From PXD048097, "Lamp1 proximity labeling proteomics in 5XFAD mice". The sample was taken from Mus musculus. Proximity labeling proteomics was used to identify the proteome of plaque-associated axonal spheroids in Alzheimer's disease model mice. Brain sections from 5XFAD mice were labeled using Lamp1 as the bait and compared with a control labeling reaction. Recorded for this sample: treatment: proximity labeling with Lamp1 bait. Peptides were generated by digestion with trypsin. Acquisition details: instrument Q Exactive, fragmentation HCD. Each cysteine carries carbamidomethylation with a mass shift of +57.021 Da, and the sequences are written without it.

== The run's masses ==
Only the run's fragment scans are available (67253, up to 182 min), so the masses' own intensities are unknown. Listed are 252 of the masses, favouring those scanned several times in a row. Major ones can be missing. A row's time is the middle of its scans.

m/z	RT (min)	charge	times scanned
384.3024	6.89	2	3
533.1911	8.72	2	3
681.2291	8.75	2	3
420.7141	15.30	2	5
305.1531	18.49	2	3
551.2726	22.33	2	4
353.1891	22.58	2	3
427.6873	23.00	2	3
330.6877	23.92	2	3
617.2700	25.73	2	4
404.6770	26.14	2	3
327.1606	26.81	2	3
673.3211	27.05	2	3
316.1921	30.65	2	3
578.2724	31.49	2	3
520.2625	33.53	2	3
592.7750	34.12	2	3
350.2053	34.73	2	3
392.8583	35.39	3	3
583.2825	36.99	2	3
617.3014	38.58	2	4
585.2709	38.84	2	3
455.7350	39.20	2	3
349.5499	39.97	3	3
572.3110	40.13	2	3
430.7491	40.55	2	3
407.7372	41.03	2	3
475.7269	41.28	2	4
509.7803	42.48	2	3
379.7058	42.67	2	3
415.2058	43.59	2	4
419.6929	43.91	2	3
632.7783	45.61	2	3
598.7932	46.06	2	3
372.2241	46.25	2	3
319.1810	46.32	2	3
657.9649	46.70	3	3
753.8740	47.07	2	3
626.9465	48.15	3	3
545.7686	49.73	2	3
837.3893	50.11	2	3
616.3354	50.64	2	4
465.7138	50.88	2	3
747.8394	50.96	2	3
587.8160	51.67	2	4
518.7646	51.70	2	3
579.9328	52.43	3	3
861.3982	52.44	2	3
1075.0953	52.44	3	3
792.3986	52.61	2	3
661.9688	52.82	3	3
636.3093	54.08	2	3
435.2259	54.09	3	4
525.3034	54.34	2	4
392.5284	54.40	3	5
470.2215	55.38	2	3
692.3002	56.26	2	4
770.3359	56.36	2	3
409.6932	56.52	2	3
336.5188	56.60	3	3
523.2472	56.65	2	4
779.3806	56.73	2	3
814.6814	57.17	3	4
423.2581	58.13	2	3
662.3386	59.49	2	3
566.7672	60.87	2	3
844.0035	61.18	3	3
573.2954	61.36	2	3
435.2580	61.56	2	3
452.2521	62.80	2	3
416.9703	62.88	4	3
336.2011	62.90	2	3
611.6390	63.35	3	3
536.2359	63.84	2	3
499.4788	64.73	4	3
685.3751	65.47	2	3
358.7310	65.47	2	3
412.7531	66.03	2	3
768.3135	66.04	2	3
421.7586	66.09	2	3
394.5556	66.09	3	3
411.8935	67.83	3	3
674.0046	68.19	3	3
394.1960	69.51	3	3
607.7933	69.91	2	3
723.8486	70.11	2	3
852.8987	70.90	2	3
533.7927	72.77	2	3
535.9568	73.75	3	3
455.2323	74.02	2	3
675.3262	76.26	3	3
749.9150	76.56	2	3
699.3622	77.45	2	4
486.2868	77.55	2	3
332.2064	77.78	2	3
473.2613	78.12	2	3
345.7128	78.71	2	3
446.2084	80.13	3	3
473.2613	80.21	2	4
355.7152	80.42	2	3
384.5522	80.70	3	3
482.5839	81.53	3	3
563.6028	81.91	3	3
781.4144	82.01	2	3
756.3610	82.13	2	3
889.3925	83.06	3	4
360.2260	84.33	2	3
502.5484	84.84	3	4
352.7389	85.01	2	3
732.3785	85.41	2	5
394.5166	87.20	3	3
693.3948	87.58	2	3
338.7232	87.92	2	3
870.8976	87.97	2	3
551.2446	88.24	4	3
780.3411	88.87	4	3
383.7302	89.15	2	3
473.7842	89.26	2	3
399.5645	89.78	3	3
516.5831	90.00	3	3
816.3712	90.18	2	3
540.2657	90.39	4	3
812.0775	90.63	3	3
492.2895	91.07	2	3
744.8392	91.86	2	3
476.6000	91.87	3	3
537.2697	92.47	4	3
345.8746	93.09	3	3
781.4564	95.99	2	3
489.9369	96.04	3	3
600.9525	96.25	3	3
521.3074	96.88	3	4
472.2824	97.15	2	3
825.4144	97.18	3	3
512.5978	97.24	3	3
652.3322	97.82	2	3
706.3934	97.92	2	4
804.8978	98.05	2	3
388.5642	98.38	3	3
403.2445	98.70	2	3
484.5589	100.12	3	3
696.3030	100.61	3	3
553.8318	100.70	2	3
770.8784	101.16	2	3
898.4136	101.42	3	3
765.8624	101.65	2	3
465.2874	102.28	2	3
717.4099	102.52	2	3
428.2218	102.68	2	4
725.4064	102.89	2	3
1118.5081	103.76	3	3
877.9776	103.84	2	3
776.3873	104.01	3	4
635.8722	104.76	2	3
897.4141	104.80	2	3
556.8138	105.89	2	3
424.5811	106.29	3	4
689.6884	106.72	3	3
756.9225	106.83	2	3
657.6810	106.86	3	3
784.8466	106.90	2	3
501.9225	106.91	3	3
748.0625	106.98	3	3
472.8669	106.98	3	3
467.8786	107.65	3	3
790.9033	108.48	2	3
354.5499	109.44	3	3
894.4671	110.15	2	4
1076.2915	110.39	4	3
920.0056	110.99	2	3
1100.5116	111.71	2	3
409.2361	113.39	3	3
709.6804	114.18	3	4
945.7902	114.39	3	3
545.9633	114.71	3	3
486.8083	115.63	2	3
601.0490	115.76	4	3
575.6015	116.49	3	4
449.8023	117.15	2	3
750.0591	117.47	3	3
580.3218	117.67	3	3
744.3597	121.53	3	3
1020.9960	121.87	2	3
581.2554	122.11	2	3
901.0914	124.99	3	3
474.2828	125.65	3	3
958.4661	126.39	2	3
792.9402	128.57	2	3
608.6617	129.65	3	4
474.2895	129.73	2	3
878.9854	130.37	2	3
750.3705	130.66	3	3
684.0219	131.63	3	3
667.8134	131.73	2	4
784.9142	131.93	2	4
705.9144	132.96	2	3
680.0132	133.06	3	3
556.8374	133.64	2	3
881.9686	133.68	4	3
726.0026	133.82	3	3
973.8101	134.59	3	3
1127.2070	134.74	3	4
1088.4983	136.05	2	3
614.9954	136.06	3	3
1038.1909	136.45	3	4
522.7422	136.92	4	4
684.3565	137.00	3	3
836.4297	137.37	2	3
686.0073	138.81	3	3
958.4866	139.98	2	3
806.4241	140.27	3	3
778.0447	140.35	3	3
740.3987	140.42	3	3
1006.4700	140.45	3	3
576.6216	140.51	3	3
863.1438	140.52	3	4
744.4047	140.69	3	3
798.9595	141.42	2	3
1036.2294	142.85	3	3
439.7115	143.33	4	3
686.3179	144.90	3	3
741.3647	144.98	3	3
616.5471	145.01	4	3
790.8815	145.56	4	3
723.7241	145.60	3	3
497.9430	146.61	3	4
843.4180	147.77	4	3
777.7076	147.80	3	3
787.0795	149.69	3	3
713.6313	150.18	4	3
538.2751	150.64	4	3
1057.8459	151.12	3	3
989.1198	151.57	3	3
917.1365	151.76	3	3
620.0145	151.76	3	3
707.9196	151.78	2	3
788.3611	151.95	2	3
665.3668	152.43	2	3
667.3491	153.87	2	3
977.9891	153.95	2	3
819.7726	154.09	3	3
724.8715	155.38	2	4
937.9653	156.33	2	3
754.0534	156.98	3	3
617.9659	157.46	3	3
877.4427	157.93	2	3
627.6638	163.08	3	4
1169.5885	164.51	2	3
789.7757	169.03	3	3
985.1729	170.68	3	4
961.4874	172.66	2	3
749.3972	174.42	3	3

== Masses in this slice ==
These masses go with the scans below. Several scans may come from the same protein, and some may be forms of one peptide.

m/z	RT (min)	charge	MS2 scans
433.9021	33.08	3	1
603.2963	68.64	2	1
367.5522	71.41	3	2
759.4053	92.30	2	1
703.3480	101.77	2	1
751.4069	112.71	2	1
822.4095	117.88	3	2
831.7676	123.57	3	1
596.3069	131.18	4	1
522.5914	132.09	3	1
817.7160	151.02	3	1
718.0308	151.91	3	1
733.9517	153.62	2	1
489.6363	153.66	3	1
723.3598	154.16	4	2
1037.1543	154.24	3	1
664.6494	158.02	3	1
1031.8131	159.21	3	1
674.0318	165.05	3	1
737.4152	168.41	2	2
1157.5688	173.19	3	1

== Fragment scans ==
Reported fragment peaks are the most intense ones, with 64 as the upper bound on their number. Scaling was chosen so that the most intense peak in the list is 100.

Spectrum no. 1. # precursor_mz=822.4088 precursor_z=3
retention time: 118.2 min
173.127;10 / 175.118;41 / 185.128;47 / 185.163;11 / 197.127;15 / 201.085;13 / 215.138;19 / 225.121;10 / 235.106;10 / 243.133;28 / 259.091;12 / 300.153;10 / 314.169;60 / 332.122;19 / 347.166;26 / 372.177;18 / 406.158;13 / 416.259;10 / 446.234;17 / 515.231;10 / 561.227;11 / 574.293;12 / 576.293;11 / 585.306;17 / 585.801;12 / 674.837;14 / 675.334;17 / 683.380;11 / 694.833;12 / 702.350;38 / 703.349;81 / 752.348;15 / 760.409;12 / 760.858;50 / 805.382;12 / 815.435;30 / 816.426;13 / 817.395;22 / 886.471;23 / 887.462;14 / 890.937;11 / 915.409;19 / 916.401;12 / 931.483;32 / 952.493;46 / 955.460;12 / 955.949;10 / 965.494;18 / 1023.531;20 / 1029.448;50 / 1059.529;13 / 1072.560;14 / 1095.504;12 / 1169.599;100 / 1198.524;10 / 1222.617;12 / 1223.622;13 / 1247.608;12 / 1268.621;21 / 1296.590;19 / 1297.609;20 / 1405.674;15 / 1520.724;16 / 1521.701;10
Peaks accounted for: 175.118 y1, 416.259 y3, 515.231 b10 2+, 576.293 y10-H2O 2+, 585.306 y10 2+, 683.380 y6-H2O, 886.471 y8, 915.409 b9, 1029.448 b10, 1072.560 y9, 1169.599 y10, 1296.590 b13
Possible sequences:
#1 RGNAGDCLANPAVPWGQGIDIQR - fairly high

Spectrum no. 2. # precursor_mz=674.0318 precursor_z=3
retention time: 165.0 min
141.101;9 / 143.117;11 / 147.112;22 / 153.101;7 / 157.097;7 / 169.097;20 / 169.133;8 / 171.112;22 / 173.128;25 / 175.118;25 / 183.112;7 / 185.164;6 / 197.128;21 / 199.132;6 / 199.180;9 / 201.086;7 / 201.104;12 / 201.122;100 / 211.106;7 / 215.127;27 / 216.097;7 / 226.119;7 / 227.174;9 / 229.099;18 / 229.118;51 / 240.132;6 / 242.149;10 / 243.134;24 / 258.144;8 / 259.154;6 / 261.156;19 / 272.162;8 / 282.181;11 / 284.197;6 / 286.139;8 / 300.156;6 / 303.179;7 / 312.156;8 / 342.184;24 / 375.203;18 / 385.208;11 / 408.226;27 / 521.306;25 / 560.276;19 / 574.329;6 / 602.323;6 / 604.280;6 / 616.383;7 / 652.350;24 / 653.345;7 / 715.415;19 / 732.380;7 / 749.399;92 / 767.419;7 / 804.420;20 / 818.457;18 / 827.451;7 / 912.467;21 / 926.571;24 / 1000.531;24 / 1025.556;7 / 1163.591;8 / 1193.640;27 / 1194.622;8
Peaks accounted for: 141.101 internal PA-CO, 143.117 internal GL-CO, 147.112 y1, 157.097 internal VG, 169.097 internal PA, 171.112 internal GL, 201.104 internal PM-CO, 201.122 a2, 211.106 b2-H2O, 229.099 internal PM, 229.118 b2, 243.134 internal LE, 261.156 y2, 282.181 internal PAL, 300.156 internal GLE, 342.184 internal PML, 375.203 y6 2+, 385.208 b4, 408.226 y3, 521.306 y4, 652.350 y5, 732.380 y6-NH3, 749.399 y6, 818.457 y14 2+, 827.451 b8, 912.467 y7, 1025.556 y8, 1193.640 y10
Possible sequences:
#1 DLVGLELSPALYPMLFNK - high

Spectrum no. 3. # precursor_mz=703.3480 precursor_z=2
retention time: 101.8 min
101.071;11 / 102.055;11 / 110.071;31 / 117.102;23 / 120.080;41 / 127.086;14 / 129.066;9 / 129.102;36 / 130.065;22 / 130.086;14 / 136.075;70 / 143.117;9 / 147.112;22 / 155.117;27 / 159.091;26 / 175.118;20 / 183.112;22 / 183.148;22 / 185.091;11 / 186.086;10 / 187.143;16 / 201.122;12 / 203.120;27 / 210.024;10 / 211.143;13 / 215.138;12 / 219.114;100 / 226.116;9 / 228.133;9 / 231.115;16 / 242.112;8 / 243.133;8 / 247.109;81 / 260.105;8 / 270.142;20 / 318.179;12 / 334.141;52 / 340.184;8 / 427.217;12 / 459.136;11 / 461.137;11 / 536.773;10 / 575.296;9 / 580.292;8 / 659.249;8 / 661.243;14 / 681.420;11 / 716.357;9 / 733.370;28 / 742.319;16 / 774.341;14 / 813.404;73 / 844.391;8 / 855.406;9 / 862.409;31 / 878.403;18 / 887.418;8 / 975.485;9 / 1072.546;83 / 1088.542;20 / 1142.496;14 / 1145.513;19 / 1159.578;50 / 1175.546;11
Peaks accounted for: 102.055 Imm-E, 129.102 y1-H2O, 130.086 y1-NH3, 147.112 y1, 183.112 b2-CH4SO, 201.122 y2-NH3, 219.114 a2, 247.109 b2, 270.142 b3-CH4SO, 334.141 b3, 340.184 internal PIE, 427.217 internal SPIE, 536.773 y10 2+, 575.296 y5, 580.292 y11 2+, 733.370 y7, 844.391 y8-H2O, 862.409 y8, 975.485 y9, 1072.546 y10, 1159.578 y11
Possible sequences:
#1 M(ox)VSPIESAEDLAK - high

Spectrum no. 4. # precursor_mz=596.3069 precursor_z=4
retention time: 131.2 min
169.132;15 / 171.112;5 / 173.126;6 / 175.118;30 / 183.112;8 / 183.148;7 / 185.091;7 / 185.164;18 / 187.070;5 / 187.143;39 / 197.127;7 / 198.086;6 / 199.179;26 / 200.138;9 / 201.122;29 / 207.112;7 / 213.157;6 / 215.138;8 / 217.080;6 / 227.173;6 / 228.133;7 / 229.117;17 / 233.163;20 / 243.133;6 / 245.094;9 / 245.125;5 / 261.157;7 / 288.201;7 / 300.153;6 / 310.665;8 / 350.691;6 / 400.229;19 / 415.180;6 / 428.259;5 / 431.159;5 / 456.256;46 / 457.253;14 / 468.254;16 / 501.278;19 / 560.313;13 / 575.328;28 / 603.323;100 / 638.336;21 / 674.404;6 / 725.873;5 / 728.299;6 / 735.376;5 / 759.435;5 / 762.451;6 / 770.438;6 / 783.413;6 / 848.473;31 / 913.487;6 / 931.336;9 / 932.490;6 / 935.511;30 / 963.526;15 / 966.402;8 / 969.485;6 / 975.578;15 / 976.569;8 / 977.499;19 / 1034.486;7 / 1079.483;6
Peaks accounted for: 175.118 y1, 300.153 internal GIE, 310.665 y5-H2O 2+, 350.691 b6 2+, 400.229 y3, 415.180 internal ADLD, 428.259 a4, 431.159 internal PM(ox)AD, 456.256 b4, 468.254 y8 2+, 501.278 y4, 560.313 y10 2+, 575.328 a5, 603.323 b5, 638.336 y5, 783.413 b7-CH4SO, 848.473 y7, 935.511 y8
Possible sequences:
#1 RGIEFPM(ox)ADLDALSPIHTPQR via the M+2 peak - high

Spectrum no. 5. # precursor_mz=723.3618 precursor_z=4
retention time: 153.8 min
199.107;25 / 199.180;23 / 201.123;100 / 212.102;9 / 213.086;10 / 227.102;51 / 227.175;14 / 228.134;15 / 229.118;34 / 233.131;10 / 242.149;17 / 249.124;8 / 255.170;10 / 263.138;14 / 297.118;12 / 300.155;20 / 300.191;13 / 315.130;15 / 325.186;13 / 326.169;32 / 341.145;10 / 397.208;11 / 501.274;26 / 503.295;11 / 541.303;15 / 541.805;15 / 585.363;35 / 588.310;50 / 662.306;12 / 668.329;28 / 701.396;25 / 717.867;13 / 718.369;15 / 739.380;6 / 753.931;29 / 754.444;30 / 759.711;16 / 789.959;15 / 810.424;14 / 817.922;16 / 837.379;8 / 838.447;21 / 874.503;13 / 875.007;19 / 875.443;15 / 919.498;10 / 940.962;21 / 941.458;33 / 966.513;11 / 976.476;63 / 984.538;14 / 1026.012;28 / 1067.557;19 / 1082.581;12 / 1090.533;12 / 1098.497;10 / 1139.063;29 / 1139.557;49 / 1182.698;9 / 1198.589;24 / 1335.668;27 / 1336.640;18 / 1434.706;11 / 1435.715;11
Peaks accounted for: no assignments
Possible sequences: unidentified

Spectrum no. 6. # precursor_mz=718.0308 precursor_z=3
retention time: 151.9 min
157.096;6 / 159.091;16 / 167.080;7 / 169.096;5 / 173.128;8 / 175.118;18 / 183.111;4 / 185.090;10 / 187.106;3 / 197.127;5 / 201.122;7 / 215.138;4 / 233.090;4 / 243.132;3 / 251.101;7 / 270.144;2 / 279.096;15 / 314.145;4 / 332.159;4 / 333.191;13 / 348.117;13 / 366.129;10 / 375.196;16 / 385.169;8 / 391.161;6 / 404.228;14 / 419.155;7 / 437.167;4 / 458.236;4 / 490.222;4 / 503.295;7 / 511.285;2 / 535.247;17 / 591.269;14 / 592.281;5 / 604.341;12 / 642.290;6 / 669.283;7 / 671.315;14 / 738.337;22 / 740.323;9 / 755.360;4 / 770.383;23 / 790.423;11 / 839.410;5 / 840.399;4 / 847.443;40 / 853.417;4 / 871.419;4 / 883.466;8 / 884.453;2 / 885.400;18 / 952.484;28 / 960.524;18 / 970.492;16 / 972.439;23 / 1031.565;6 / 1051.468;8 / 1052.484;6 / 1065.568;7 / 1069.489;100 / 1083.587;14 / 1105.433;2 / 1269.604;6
Peaks accounted for: 157.096 internal PS-CO, 167.080 internal PS-H2O, 173.128 internal IS-CO, 175.118 y1, 183.111 internal IS-H2O, 185.090 internal PS, 197.127 internal PV, 201.122 internal IS, 314.145 internal PSF-H2O, 332.159 internal PSF, 375.196 y3, 490.222 y4, 511.285 b5, 535.247 y9 2+, 591.269 y5, 642.290 internal PVADCV, 671.315 b6, 738.337 y6, 770.383 b7, 883.466 b8, 885.400 y7, 952.484 b9-H2O, 970.492 b9, 972.439 y8, 1065.568 b10-H2O, 1069.489 y9, 1083.587 b10, 1269.604 y11
Possible sequences:
#1 KPVADCVISIPSFFTDAER - high
Looks chimeric with: YDSAPATDGSGTALGWTVAWK (3+), giving 279.096 b2, 333.191 y2, 366.129 b3, 404.228 y3, 437.167 b4, 503.295 y4, 604.341 y5, 790.423 y6, 847.443 y7, 960.524 y8, 1031.565 y9

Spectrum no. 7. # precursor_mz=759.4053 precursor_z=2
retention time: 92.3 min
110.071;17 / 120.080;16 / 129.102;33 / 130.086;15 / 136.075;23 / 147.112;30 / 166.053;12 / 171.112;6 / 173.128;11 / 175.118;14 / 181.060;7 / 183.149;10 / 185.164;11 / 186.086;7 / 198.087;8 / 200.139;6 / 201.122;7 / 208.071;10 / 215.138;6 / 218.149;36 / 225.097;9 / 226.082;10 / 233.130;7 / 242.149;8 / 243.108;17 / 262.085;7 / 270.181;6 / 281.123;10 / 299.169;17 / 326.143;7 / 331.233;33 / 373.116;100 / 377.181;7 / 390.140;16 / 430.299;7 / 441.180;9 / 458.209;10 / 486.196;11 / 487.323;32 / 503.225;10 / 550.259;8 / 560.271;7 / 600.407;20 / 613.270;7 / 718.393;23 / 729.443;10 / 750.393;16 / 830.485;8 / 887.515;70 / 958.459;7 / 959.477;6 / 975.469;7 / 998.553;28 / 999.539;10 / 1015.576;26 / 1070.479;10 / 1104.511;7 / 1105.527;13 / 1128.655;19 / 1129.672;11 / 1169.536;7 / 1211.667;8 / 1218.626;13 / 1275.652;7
Peaks accounted for: 129.102 y1-H2O, 130.086 y1-NH3, 147.112 y1, 171.112 internal IG, 186.086 internal QG, 200.139 y2-H2O, 201.122 y2-NH3, 218.149 y2, 225.097 b2-H2O, 226.082 b2-NH3, 242.149 internal LQ, 243.108 b2, 262.085 internal NM(ox), 270.181 internal IGV, 299.169 internal LQG, 326.143 b3-CH4SO, 331.233 y3, 373.116 b3-NH3, 390.140 b3, 430.299 y4, 486.196 b4-NH3, 487.323 y5, 503.225 b4, 600.407 y6, 613.270 b5-H2O, 729.443 y7, 750.393 p-H2O 2+, 830.485 y8, 887.515 y9, 998.553 y10-NH3, 1015.576 y10, 1070.479 b10-H2O, 1128.655 y11
Possible sequences:
#1 QNM(ox)LQGTEIGVLAK - high

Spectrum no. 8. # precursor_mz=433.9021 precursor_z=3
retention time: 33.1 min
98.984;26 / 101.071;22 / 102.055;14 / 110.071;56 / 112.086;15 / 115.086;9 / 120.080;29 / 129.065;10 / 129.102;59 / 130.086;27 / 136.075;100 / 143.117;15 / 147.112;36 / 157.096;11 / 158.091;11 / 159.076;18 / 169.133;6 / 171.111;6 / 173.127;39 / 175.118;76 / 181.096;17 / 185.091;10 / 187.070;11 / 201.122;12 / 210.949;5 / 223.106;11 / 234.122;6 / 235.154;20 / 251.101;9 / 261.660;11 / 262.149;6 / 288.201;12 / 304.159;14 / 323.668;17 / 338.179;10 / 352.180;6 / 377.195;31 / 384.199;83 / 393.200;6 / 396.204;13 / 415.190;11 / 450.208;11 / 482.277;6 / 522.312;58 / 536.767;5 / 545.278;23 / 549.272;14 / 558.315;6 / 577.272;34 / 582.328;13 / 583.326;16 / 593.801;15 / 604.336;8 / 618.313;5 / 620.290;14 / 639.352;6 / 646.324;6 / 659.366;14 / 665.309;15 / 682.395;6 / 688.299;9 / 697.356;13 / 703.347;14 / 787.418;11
Peaks accounted for: 101.071 Imm-Q, 110.071 Imm-H, 112.086 Imm-R-NH3, 158.091 y1-NH3, 175.118 y1, 261.660 y4 2+, 288.201 y2, 396.204 y10 3+, 522.312 y4, 536.767 y9-NH3 2+, 545.278 y9 2+, 593.801 y10 2+, 659.366 y5
Possible sequences:
#1 IPSSQQHPHLR - high

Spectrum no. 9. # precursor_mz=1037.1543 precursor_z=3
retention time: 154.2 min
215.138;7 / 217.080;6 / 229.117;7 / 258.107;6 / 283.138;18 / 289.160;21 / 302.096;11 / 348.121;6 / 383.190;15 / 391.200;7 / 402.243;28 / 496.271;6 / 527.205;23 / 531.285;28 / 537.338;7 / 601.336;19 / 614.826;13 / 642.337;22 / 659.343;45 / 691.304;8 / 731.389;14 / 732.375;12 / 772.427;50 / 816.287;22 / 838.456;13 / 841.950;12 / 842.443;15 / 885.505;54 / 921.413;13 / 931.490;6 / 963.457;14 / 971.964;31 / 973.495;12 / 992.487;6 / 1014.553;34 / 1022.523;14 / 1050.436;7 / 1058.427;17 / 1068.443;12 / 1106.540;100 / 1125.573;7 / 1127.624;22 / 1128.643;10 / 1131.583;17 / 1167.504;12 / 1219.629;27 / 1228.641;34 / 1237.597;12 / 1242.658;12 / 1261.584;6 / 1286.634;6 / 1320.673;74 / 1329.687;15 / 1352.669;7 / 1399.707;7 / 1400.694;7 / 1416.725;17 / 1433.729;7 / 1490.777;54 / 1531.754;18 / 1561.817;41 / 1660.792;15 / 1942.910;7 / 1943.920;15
Peaks accounted for: 283.138 internal PGQ, 289.160 y2, 348.121 internal MSE, 402.243 y3, 527.205 internal PGQED, 531.285 y4, 659.343 y5, 691.304 b6, 772.427 y6, 885.505 y7, 963.457 y17-NH3 2+, 971.964 y17 2+, 1014.553 y8, 1050.436 b9-H2O, 1068.443 b9, 1127.624 y9, 1167.504 b10, 1242.658 y10, 1329.687 y11, 1399.707 y12-NH3, 1416.725 y12, 1531.754 y13, 1660.792 y14, 1942.910 y17, 1943.920 y17 isotope
Possible sequences:
#1 VMSEMLTEM(ox)VPGQEDSSDLELLQELNR - fairly high
#2 VMSEM(ox)LTEMVPGQEDSSDLELLQELNR - very low
Same sequence; the site is what is uncertain.
Looks chimeric with: ALSEIAGITLPYDTLDQVR (2+), giving 642.337 b7, 1106.540 y9, 1219.629 y10, 1320.673 y11, 1490.777 y13, 1561.817 y14

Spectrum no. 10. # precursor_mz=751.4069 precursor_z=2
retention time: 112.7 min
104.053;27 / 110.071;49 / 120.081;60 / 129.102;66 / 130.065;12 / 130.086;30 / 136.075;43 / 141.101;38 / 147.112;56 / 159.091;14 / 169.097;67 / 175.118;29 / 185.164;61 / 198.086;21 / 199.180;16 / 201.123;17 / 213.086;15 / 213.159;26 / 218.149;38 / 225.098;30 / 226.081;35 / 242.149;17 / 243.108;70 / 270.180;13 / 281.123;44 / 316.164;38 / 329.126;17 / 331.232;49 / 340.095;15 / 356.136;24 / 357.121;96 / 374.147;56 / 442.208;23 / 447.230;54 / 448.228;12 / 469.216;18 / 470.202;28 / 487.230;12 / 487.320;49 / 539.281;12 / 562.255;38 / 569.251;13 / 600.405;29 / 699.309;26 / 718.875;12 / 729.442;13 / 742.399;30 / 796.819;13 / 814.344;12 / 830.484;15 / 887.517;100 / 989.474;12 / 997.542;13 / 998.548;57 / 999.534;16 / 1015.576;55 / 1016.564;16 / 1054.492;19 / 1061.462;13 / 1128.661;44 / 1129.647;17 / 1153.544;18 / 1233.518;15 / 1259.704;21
Relative to scan 7, this peptide measures about 16.00 Da lighter. Recurring here: scan 7's y3, y5, y6, y7, y8, y9, y10 and y11. Moved by the same mass: that scan's b3 to 374.147, b4 to 487.230.
Peaks accounted for: 104.053 Imm-M, 129.102 y1-H2O, 130.086 y1-NH3, 147.112 y1, 185.164 internal VL-CO, 201.123 y2-NH3, 213.159 internal VL, 218.149 y2, 225.098 b2-H2O, 226.081 b2-NH3, 242.149 internal LQ, 243.108 b2, 270.180 internal IGV, 331.232 y3, 356.136 b3-H2O, 357.121 b3-NH3, 374.147 b3, 469.216 b4-H2O, 470.202 b4-NH3, 487.230 b4, 487.320 y5, 600.405 y6, 729.442 y7, 742.399 p-H2O 2+, 830.484 y8, 887.517 y9, 998.548 y10-NH3, 1015.576 y10, 1054.492 b10-H2O, 1128.661 y11, 1259.704 y12
Possible sequences:
#1 QNMLQGTEIGVLAK - high

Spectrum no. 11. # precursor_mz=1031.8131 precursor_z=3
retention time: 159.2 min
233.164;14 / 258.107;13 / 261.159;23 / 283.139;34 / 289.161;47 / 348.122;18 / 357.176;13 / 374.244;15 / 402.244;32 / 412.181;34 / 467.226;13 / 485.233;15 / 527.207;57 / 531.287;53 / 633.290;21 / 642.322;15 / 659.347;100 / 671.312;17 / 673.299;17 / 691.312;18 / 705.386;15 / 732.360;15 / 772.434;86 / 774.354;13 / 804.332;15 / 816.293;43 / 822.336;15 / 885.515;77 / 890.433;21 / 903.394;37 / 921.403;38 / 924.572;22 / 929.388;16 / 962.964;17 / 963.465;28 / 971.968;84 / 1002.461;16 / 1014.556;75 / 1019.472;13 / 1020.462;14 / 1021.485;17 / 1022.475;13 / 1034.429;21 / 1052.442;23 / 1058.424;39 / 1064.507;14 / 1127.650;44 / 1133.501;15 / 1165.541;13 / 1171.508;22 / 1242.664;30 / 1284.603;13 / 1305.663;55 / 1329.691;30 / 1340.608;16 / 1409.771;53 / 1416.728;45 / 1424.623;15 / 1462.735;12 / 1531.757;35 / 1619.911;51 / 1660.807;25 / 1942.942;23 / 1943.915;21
Relative to scan 9, the neutral mass is about 16.02 Da lighter. The peaks in common include that scan's y9, y10, y11, y12, y13, y14, y17 and y17 2+. Shifted by that mass: that scan's b9 to 1052.442.
Peaks accounted for: 258.107 internal QE, 283.139 internal PGQ, 289.161 y2, 348.122 internal MSE, 357.176 internal ELN, 402.244 y3, 412.181 internal PGQE, 485.233 internal QELN, 527.207 internal PGQED, 531.287 y4, 642.322 y5-NH3, 659.347 y5, 673.299 b6-H2O, 691.312 b6, 772.434 y6, 774.354 b7-H2O, 885.515 y7, 903.394 b8-H2O, 921.403 b8, 962.964 y17-H2O 2+, 963.465 y17-NH3 2+, 971.968 y17 2+, 1014.556 y8, 1034.429 b9-H2O, 1052.442 b9, 1127.650 y9, 1133.501 b10-H2O, 1242.664 y10, 1329.691 y11, 1416.728 y12, 1531.757 y13, 1660.807 y14, 1942.942 y17
Possible sequences:
#1 VMSEMLTEMVPGQEDSSDLELLQELNR - fairly high

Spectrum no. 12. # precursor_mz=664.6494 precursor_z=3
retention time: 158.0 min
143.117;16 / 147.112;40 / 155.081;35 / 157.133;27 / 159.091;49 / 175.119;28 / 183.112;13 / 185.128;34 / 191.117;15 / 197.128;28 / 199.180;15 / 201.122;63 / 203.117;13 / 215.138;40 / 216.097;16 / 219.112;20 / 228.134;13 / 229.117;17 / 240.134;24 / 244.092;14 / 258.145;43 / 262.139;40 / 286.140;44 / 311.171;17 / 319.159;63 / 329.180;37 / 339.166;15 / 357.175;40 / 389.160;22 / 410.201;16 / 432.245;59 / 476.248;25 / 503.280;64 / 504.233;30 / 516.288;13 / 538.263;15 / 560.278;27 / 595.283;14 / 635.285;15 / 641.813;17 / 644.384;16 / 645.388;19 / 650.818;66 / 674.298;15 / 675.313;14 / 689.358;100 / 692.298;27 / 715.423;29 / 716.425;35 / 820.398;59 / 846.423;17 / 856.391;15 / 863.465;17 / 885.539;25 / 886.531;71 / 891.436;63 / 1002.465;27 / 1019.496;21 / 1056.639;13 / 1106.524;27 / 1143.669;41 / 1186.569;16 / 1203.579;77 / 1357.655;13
Peaks accounted for: 147.112 y1, 641.813 b11-H2O 2+, 650.818 b11 2+, 675.313 y6-NH3, 1203.579 b10
Possible sequences:
#1 AQFVDVEEREPEAMDVK - low
#2 LSGNQGRNEGRMETSEAR - very low
The evidence is split between these peptides.

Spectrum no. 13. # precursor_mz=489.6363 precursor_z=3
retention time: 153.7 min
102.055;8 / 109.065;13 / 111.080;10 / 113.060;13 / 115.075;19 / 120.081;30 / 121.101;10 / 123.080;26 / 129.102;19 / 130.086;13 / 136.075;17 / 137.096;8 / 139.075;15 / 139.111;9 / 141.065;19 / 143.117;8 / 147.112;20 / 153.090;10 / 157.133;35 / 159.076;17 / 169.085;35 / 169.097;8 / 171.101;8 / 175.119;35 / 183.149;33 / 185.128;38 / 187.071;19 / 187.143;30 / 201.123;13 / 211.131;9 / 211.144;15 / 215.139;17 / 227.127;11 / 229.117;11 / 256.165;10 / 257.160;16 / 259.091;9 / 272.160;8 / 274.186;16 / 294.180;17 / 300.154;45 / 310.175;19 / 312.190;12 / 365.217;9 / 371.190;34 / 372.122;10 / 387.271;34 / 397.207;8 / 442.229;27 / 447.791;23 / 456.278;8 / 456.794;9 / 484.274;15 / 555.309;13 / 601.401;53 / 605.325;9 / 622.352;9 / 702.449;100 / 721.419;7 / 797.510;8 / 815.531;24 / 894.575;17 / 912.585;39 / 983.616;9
Peaks accounted for: 157.133 internal IA-CO, 159.076 a2, 169.097 internal AP, 175.119 y1, 183.149 internal PL-CO, 185.128 internal IA, 187.071 b2, 187.143 internal LT-CO, 201.123 internal DI-CO, 211.144 internal PL, 215.139 internal LT, 229.117 internal DI, 256.165 internal AIA, 257.160 y2-NH3, 272.160 a3, 274.186 y2, 294.180 internal PLT-H2O, 300.154 b3, 312.190 internal PLT, 371.190 b4, 387.271 y3, 447.791 y8-H2O 2+, 456.278 a5, 456.794 y8 2+, 484.274 b5, 555.309 b6, 601.401 y5, 702.449 y6, 815.531 y7, 894.575 y8-H2O, 912.585 y8, 983.616 y9
Possible sequences:
#1 ADIAIAPLTITLVR - high

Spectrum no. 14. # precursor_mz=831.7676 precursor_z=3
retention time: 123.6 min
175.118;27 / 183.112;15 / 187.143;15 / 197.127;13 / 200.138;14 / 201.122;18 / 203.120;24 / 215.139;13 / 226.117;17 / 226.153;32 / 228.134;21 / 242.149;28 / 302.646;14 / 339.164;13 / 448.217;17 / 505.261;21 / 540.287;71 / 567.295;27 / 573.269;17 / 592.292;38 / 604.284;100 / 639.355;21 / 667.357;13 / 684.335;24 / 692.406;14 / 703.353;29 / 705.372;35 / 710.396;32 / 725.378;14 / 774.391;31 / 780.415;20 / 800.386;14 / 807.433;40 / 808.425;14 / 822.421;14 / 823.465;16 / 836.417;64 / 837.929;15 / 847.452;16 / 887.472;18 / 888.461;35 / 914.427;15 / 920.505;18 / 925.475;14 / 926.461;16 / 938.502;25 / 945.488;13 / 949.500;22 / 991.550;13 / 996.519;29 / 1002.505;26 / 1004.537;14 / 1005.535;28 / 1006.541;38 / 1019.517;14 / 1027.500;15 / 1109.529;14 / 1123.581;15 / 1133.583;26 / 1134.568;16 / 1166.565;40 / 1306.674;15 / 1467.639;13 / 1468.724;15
Peaks accounted for: 175.118 y1, 203.120 a2, 302.646 y5 2+, 540.287 y5-CH4SO, 573.269 b5, 604.284 y5, 639.355 y6-CH4SO, 692.406 internal PKPQQI, 703.353 y6, 710.396 y7-CH4SO, 774.391 y7, 800.386 b7, 847.452 y15 2+, 887.472 y8, 938.502 y9-CH4SO, 1002.505 y9, 1123.581 y20-NH3 2+
Possible sequences:
#1 VMDNLNLPKPQQIDIAVPANM(ox)R - fairly high

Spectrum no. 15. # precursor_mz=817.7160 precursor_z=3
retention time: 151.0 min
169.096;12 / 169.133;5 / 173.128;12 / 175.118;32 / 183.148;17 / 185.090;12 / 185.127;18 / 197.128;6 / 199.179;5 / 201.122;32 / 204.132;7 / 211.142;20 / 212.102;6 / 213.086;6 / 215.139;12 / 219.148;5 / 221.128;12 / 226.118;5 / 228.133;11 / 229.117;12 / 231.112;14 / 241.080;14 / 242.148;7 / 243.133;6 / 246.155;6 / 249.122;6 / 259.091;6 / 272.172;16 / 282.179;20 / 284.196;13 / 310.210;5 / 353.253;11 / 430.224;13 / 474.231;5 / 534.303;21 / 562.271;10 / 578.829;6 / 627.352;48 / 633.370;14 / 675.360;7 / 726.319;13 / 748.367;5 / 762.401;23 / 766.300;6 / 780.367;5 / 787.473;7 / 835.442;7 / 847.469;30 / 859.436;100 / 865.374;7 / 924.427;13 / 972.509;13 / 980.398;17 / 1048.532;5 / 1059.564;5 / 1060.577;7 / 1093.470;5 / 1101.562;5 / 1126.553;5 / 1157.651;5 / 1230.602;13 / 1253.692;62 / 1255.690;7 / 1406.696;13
Peaks accounted for: 175.118 y1, 219.148 a2, 430.224 y7 2+, 562.271 y4, 675.360 y5, 766.300 b6, 859.436 y7, 865.374 b7, 972.509 y8, 980.398 b8, 1093.470 b9, 1101.562 y9, 1230.602 y10
Possible sequences:
#1 VFEEM(ox)NVDLQEELPSLWNSR - fairly high

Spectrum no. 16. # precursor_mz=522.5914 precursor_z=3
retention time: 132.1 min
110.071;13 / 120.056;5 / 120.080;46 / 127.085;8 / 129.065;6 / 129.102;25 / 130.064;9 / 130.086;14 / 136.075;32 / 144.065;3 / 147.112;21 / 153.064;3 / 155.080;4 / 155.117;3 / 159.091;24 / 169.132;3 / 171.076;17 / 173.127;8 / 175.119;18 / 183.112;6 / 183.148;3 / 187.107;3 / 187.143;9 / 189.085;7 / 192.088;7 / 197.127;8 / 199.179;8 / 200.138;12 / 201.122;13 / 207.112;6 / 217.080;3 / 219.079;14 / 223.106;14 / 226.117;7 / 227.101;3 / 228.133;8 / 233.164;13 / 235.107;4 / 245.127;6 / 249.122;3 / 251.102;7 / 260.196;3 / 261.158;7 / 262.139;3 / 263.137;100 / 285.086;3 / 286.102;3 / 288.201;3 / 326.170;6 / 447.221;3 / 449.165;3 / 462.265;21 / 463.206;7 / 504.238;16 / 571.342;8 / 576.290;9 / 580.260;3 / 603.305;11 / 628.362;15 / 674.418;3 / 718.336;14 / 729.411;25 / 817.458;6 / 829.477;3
Peaks accounted for: 120.080 Imm-F, 129.102 y1-H2O, 130.086 y1-NH3, 147.112 y1, 159.091 Imm-W, 200.138 a2, 228.133 b2, 262.139 y2, 447.221 y4, 504.238 y5, 603.305 y6, 718.336 y7
Possible sequences:
#1 NISFTVWDVGGQDK - fairly high

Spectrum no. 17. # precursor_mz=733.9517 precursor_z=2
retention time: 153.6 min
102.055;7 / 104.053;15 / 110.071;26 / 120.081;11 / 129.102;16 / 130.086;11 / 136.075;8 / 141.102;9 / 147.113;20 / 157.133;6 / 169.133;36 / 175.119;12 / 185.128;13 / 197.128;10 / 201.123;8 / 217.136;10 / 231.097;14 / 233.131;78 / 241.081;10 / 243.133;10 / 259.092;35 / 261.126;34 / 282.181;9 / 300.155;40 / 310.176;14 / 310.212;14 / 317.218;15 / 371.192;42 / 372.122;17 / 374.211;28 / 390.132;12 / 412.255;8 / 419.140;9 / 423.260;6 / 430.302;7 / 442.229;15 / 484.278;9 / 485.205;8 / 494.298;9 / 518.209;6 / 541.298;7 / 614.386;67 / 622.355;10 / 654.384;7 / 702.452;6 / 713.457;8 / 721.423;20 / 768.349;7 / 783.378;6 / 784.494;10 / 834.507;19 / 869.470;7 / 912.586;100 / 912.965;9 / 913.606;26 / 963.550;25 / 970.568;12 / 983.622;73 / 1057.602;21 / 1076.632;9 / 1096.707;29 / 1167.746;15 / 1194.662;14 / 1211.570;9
The same neutral mass as scan 13, in a different charge state and at about the same time. The peaks in common include scan 13's b3, b4, b5, y1, y6, y8 and y9.
Peaks accounted for: 175.119 y1, 282.181 internal IAP, 300.155 b3, 371.192 b4, 484.278 b5, 702.452 y6, 912.586 y8, 983.622 y9, 1096.707 y10, 1167.746 y11
Possible sequences:
#1 ADIAIAPLTITLVR - fairly high
Looks chimeric with: M(ox)LISSEDVLHSWAVPSLGLK (3+), giving 147.113 y1, 261.126 b2, 317.218 y3, 374.211 b3, 430.302 y4, 614.386 y6, 713.457 y7, 784.494 y8, 970.568 y9, 1057.602 y10, 1194.662 y11

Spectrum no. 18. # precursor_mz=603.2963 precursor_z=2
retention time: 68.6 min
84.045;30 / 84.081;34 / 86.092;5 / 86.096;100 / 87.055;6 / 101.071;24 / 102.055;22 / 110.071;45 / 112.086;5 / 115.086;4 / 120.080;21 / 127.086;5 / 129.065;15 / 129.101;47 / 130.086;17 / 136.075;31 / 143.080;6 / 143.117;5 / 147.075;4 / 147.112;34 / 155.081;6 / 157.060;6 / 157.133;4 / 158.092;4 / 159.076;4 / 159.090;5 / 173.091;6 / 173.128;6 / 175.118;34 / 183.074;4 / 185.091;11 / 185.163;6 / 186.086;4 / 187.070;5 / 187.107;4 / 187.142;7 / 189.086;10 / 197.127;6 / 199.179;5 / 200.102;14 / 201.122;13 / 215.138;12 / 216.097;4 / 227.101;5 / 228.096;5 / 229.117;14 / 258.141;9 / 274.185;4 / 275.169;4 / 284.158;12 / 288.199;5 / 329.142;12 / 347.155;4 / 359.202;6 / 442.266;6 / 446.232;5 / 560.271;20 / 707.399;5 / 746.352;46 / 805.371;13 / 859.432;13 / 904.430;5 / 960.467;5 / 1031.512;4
Peaks accounted for: 86.096 Imm-L/I, 87.055 Imm-N, 112.086 Imm-R-NH3, 147.075 a2, 157.060 b2-H2O, 158.092 y1-NH3, 159.090 Imm-W, 175.118 y1, 228.096 b3-H2O, 329.142 b4-H2O, 347.155 b4, 359.202 y3, 446.232 y4, 560.271 y5, 746.352 y6, 859.432 y7, 960.467 y8, 1031.512 y9
Possible sequences:
#1 SSATLWNSPSR - high

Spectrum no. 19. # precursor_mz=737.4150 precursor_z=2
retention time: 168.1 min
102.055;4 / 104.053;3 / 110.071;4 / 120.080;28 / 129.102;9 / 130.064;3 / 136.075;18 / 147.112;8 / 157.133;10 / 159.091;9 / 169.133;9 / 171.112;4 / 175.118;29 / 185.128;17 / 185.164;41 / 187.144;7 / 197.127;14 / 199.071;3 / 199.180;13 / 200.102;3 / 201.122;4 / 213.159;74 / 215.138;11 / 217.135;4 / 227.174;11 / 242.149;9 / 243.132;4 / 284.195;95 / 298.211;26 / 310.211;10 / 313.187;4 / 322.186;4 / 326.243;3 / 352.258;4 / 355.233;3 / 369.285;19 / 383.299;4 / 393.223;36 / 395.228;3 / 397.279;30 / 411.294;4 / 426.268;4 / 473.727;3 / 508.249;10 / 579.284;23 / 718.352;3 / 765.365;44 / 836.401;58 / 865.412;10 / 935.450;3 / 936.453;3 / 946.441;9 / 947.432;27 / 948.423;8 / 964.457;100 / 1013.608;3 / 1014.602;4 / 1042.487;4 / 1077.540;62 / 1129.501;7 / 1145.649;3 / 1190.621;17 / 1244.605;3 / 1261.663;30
Peaks accounted for: 120.080 Imm-F, 157.133 internal LA-CO, 159.091 Imm-W, 175.118 y1, 185.128 internal LA, 185.164 a2, 199.180 internal LI-CO, 200.102 internal QA, 213.159 b2, 227.174 internal LI, 242.149 internal IQ, 284.195 b3, 298.211 internal LAL, 313.187 internal IQA, 322.186 y2, 355.233 internal LIQ, 369.285 a4, 393.223 y3, 397.279 b4, 411.294 internal LALI, 426.268 internal ALIQ, 473.727 y8-H2O 2+, 508.249 y4, 579.284 y5, 765.365 y6, 836.401 y7, 946.441 y8-H2O, 947.432 y8-NH3, 964.457 y8, 1077.540 y9, 1190.621 y10, 1261.663 y11
Possible sequences:
#1 VLALIQAWADAFR - high

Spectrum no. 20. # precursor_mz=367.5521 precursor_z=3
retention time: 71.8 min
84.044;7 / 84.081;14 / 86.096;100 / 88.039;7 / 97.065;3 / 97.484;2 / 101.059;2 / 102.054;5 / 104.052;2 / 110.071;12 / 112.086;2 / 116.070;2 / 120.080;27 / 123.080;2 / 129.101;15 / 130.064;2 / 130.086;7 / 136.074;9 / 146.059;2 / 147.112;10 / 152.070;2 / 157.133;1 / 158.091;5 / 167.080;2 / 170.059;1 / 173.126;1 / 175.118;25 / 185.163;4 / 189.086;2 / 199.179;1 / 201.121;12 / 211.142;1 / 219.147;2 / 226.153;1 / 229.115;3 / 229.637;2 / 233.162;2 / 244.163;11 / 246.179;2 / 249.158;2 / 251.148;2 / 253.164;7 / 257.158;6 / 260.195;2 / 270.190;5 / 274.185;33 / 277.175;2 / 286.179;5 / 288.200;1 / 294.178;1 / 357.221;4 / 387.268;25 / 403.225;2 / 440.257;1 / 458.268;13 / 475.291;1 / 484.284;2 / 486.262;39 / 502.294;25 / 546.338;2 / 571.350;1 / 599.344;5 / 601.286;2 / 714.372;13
Peaks accounted for: 84.044 Imm-E-H2O, 86.096 Imm-L/I, 88.039 Imm-D, 102.054 Imm-E, 112.086 Imm-R-NH3, 158.091 y1-NH3, 175.118 y1, 201.121 internal LD-CO, 229.115 internal LD, 253.164 b2-NH3, 257.158 y2-NH3, 270.190 b2, 274.185 y2, 357.221 b3, 387.268 y3, 458.268 a4, 484.284 y4-H2O, 486.262 b4, 502.294 y4, 571.350 a5, 599.344 b5, 714.372 b6
Possible sequences:
#1 LRSELDIVR - high

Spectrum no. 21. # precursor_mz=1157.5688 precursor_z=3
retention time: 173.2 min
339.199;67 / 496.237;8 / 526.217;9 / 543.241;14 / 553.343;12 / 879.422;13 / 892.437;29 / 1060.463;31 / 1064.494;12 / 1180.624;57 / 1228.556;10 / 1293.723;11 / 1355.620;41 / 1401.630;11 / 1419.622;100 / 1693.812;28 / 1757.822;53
Peaks accounted for: 526.217 b5-NH3, 543.241 b5, 879.422 y16 2+, 892.437 y8, 1060.463 b10, 1064.494 y10, 1228.556 b12-H2O, 1401.630 y13-H2O, 1419.622 y13, 1757.822 y16
Possible sequences:
#1 DLDQASMEAVVSLLAGLPLQPEEGDGVELM(ox)EAK - low

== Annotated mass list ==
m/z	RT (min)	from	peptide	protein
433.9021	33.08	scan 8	IPSSQQHPHLR	Nf1
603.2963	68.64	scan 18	SSATLWNSPSR	Map7d1
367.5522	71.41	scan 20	LRSELDIVR	Tom1l2
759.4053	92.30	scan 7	QNM(ox)LQGTEIGVLAK	Ak3
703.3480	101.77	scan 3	M(ox)VSPIESAEDLAK	Gria1 (or a close relative)
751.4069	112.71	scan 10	QNMLQGTEIGVLAK	Ak3
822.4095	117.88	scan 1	RGNAGDCLANPAVPWGQGIDIQR	Gria1
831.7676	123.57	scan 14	VMDNLNLPKPQQIDIAVPANM(ox)R	Ethe1
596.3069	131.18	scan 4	RGIEFPM(ox)ADLDALSPIHTPQR via the M+2 peak	Tom1l2
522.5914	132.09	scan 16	NISFTVWDVGGQDK	Arf1 (or a close relative)
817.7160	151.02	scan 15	VFEEM(ox)NVDLQEELPSLWNSR	Bin1
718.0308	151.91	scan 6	KPVADCVISIPSFFTDAER	Hspa4l
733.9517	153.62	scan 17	ADIAIAPLTITLVR	Gria2
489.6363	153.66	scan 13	ADIAIAPLTITLVR	Gria2
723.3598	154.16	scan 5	no label	-
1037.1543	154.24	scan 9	VMSEMLTEM(ox)VPGQEDSSDLELLQELNR (site uncertain)	Tom1l2
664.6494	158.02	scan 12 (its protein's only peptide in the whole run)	AQFVDVEEREPEAMDVK (uncertain)	Tenm4 (or a close relative), if the peptide is right (rests on one peptide)
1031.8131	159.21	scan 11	VMSEMLTEMVPGQEDSSDLELLQELNR	Tom1l2
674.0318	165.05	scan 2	DLVGLELSPALYPMLFNK	Nf1
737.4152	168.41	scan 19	VLALIQAWADAFR	Tom1l2
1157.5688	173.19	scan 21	DLDQASMEAVVSLLAGLPLQPEEGDGVELM(ox)EAK (uncertain)	Nf1, if the peptide is right

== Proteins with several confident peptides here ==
- Scans 1 and 3: 2 peptides of Glutamate receptor 1 (Gria1, P23818). These scans cover residues 317-339 and 643-655 of its 907 residues. 1 of the peptides could also come from a close relative.
- Scans 2 and 8: 2 peptides of Neurofibromin (Nf1, Q04690). These scans cover residues 921-938 and 2586-2596 of its 2841 residues. Scan 21 may belong here too.
- Scans 4, 9, 11, 19 and 20: 4 peptides of TOM1-like protein 2 (Tom1l2, Q5SRX1). These scans cover residues 117-129, 147-167, 224-232 and 237-263 of its 507 residues.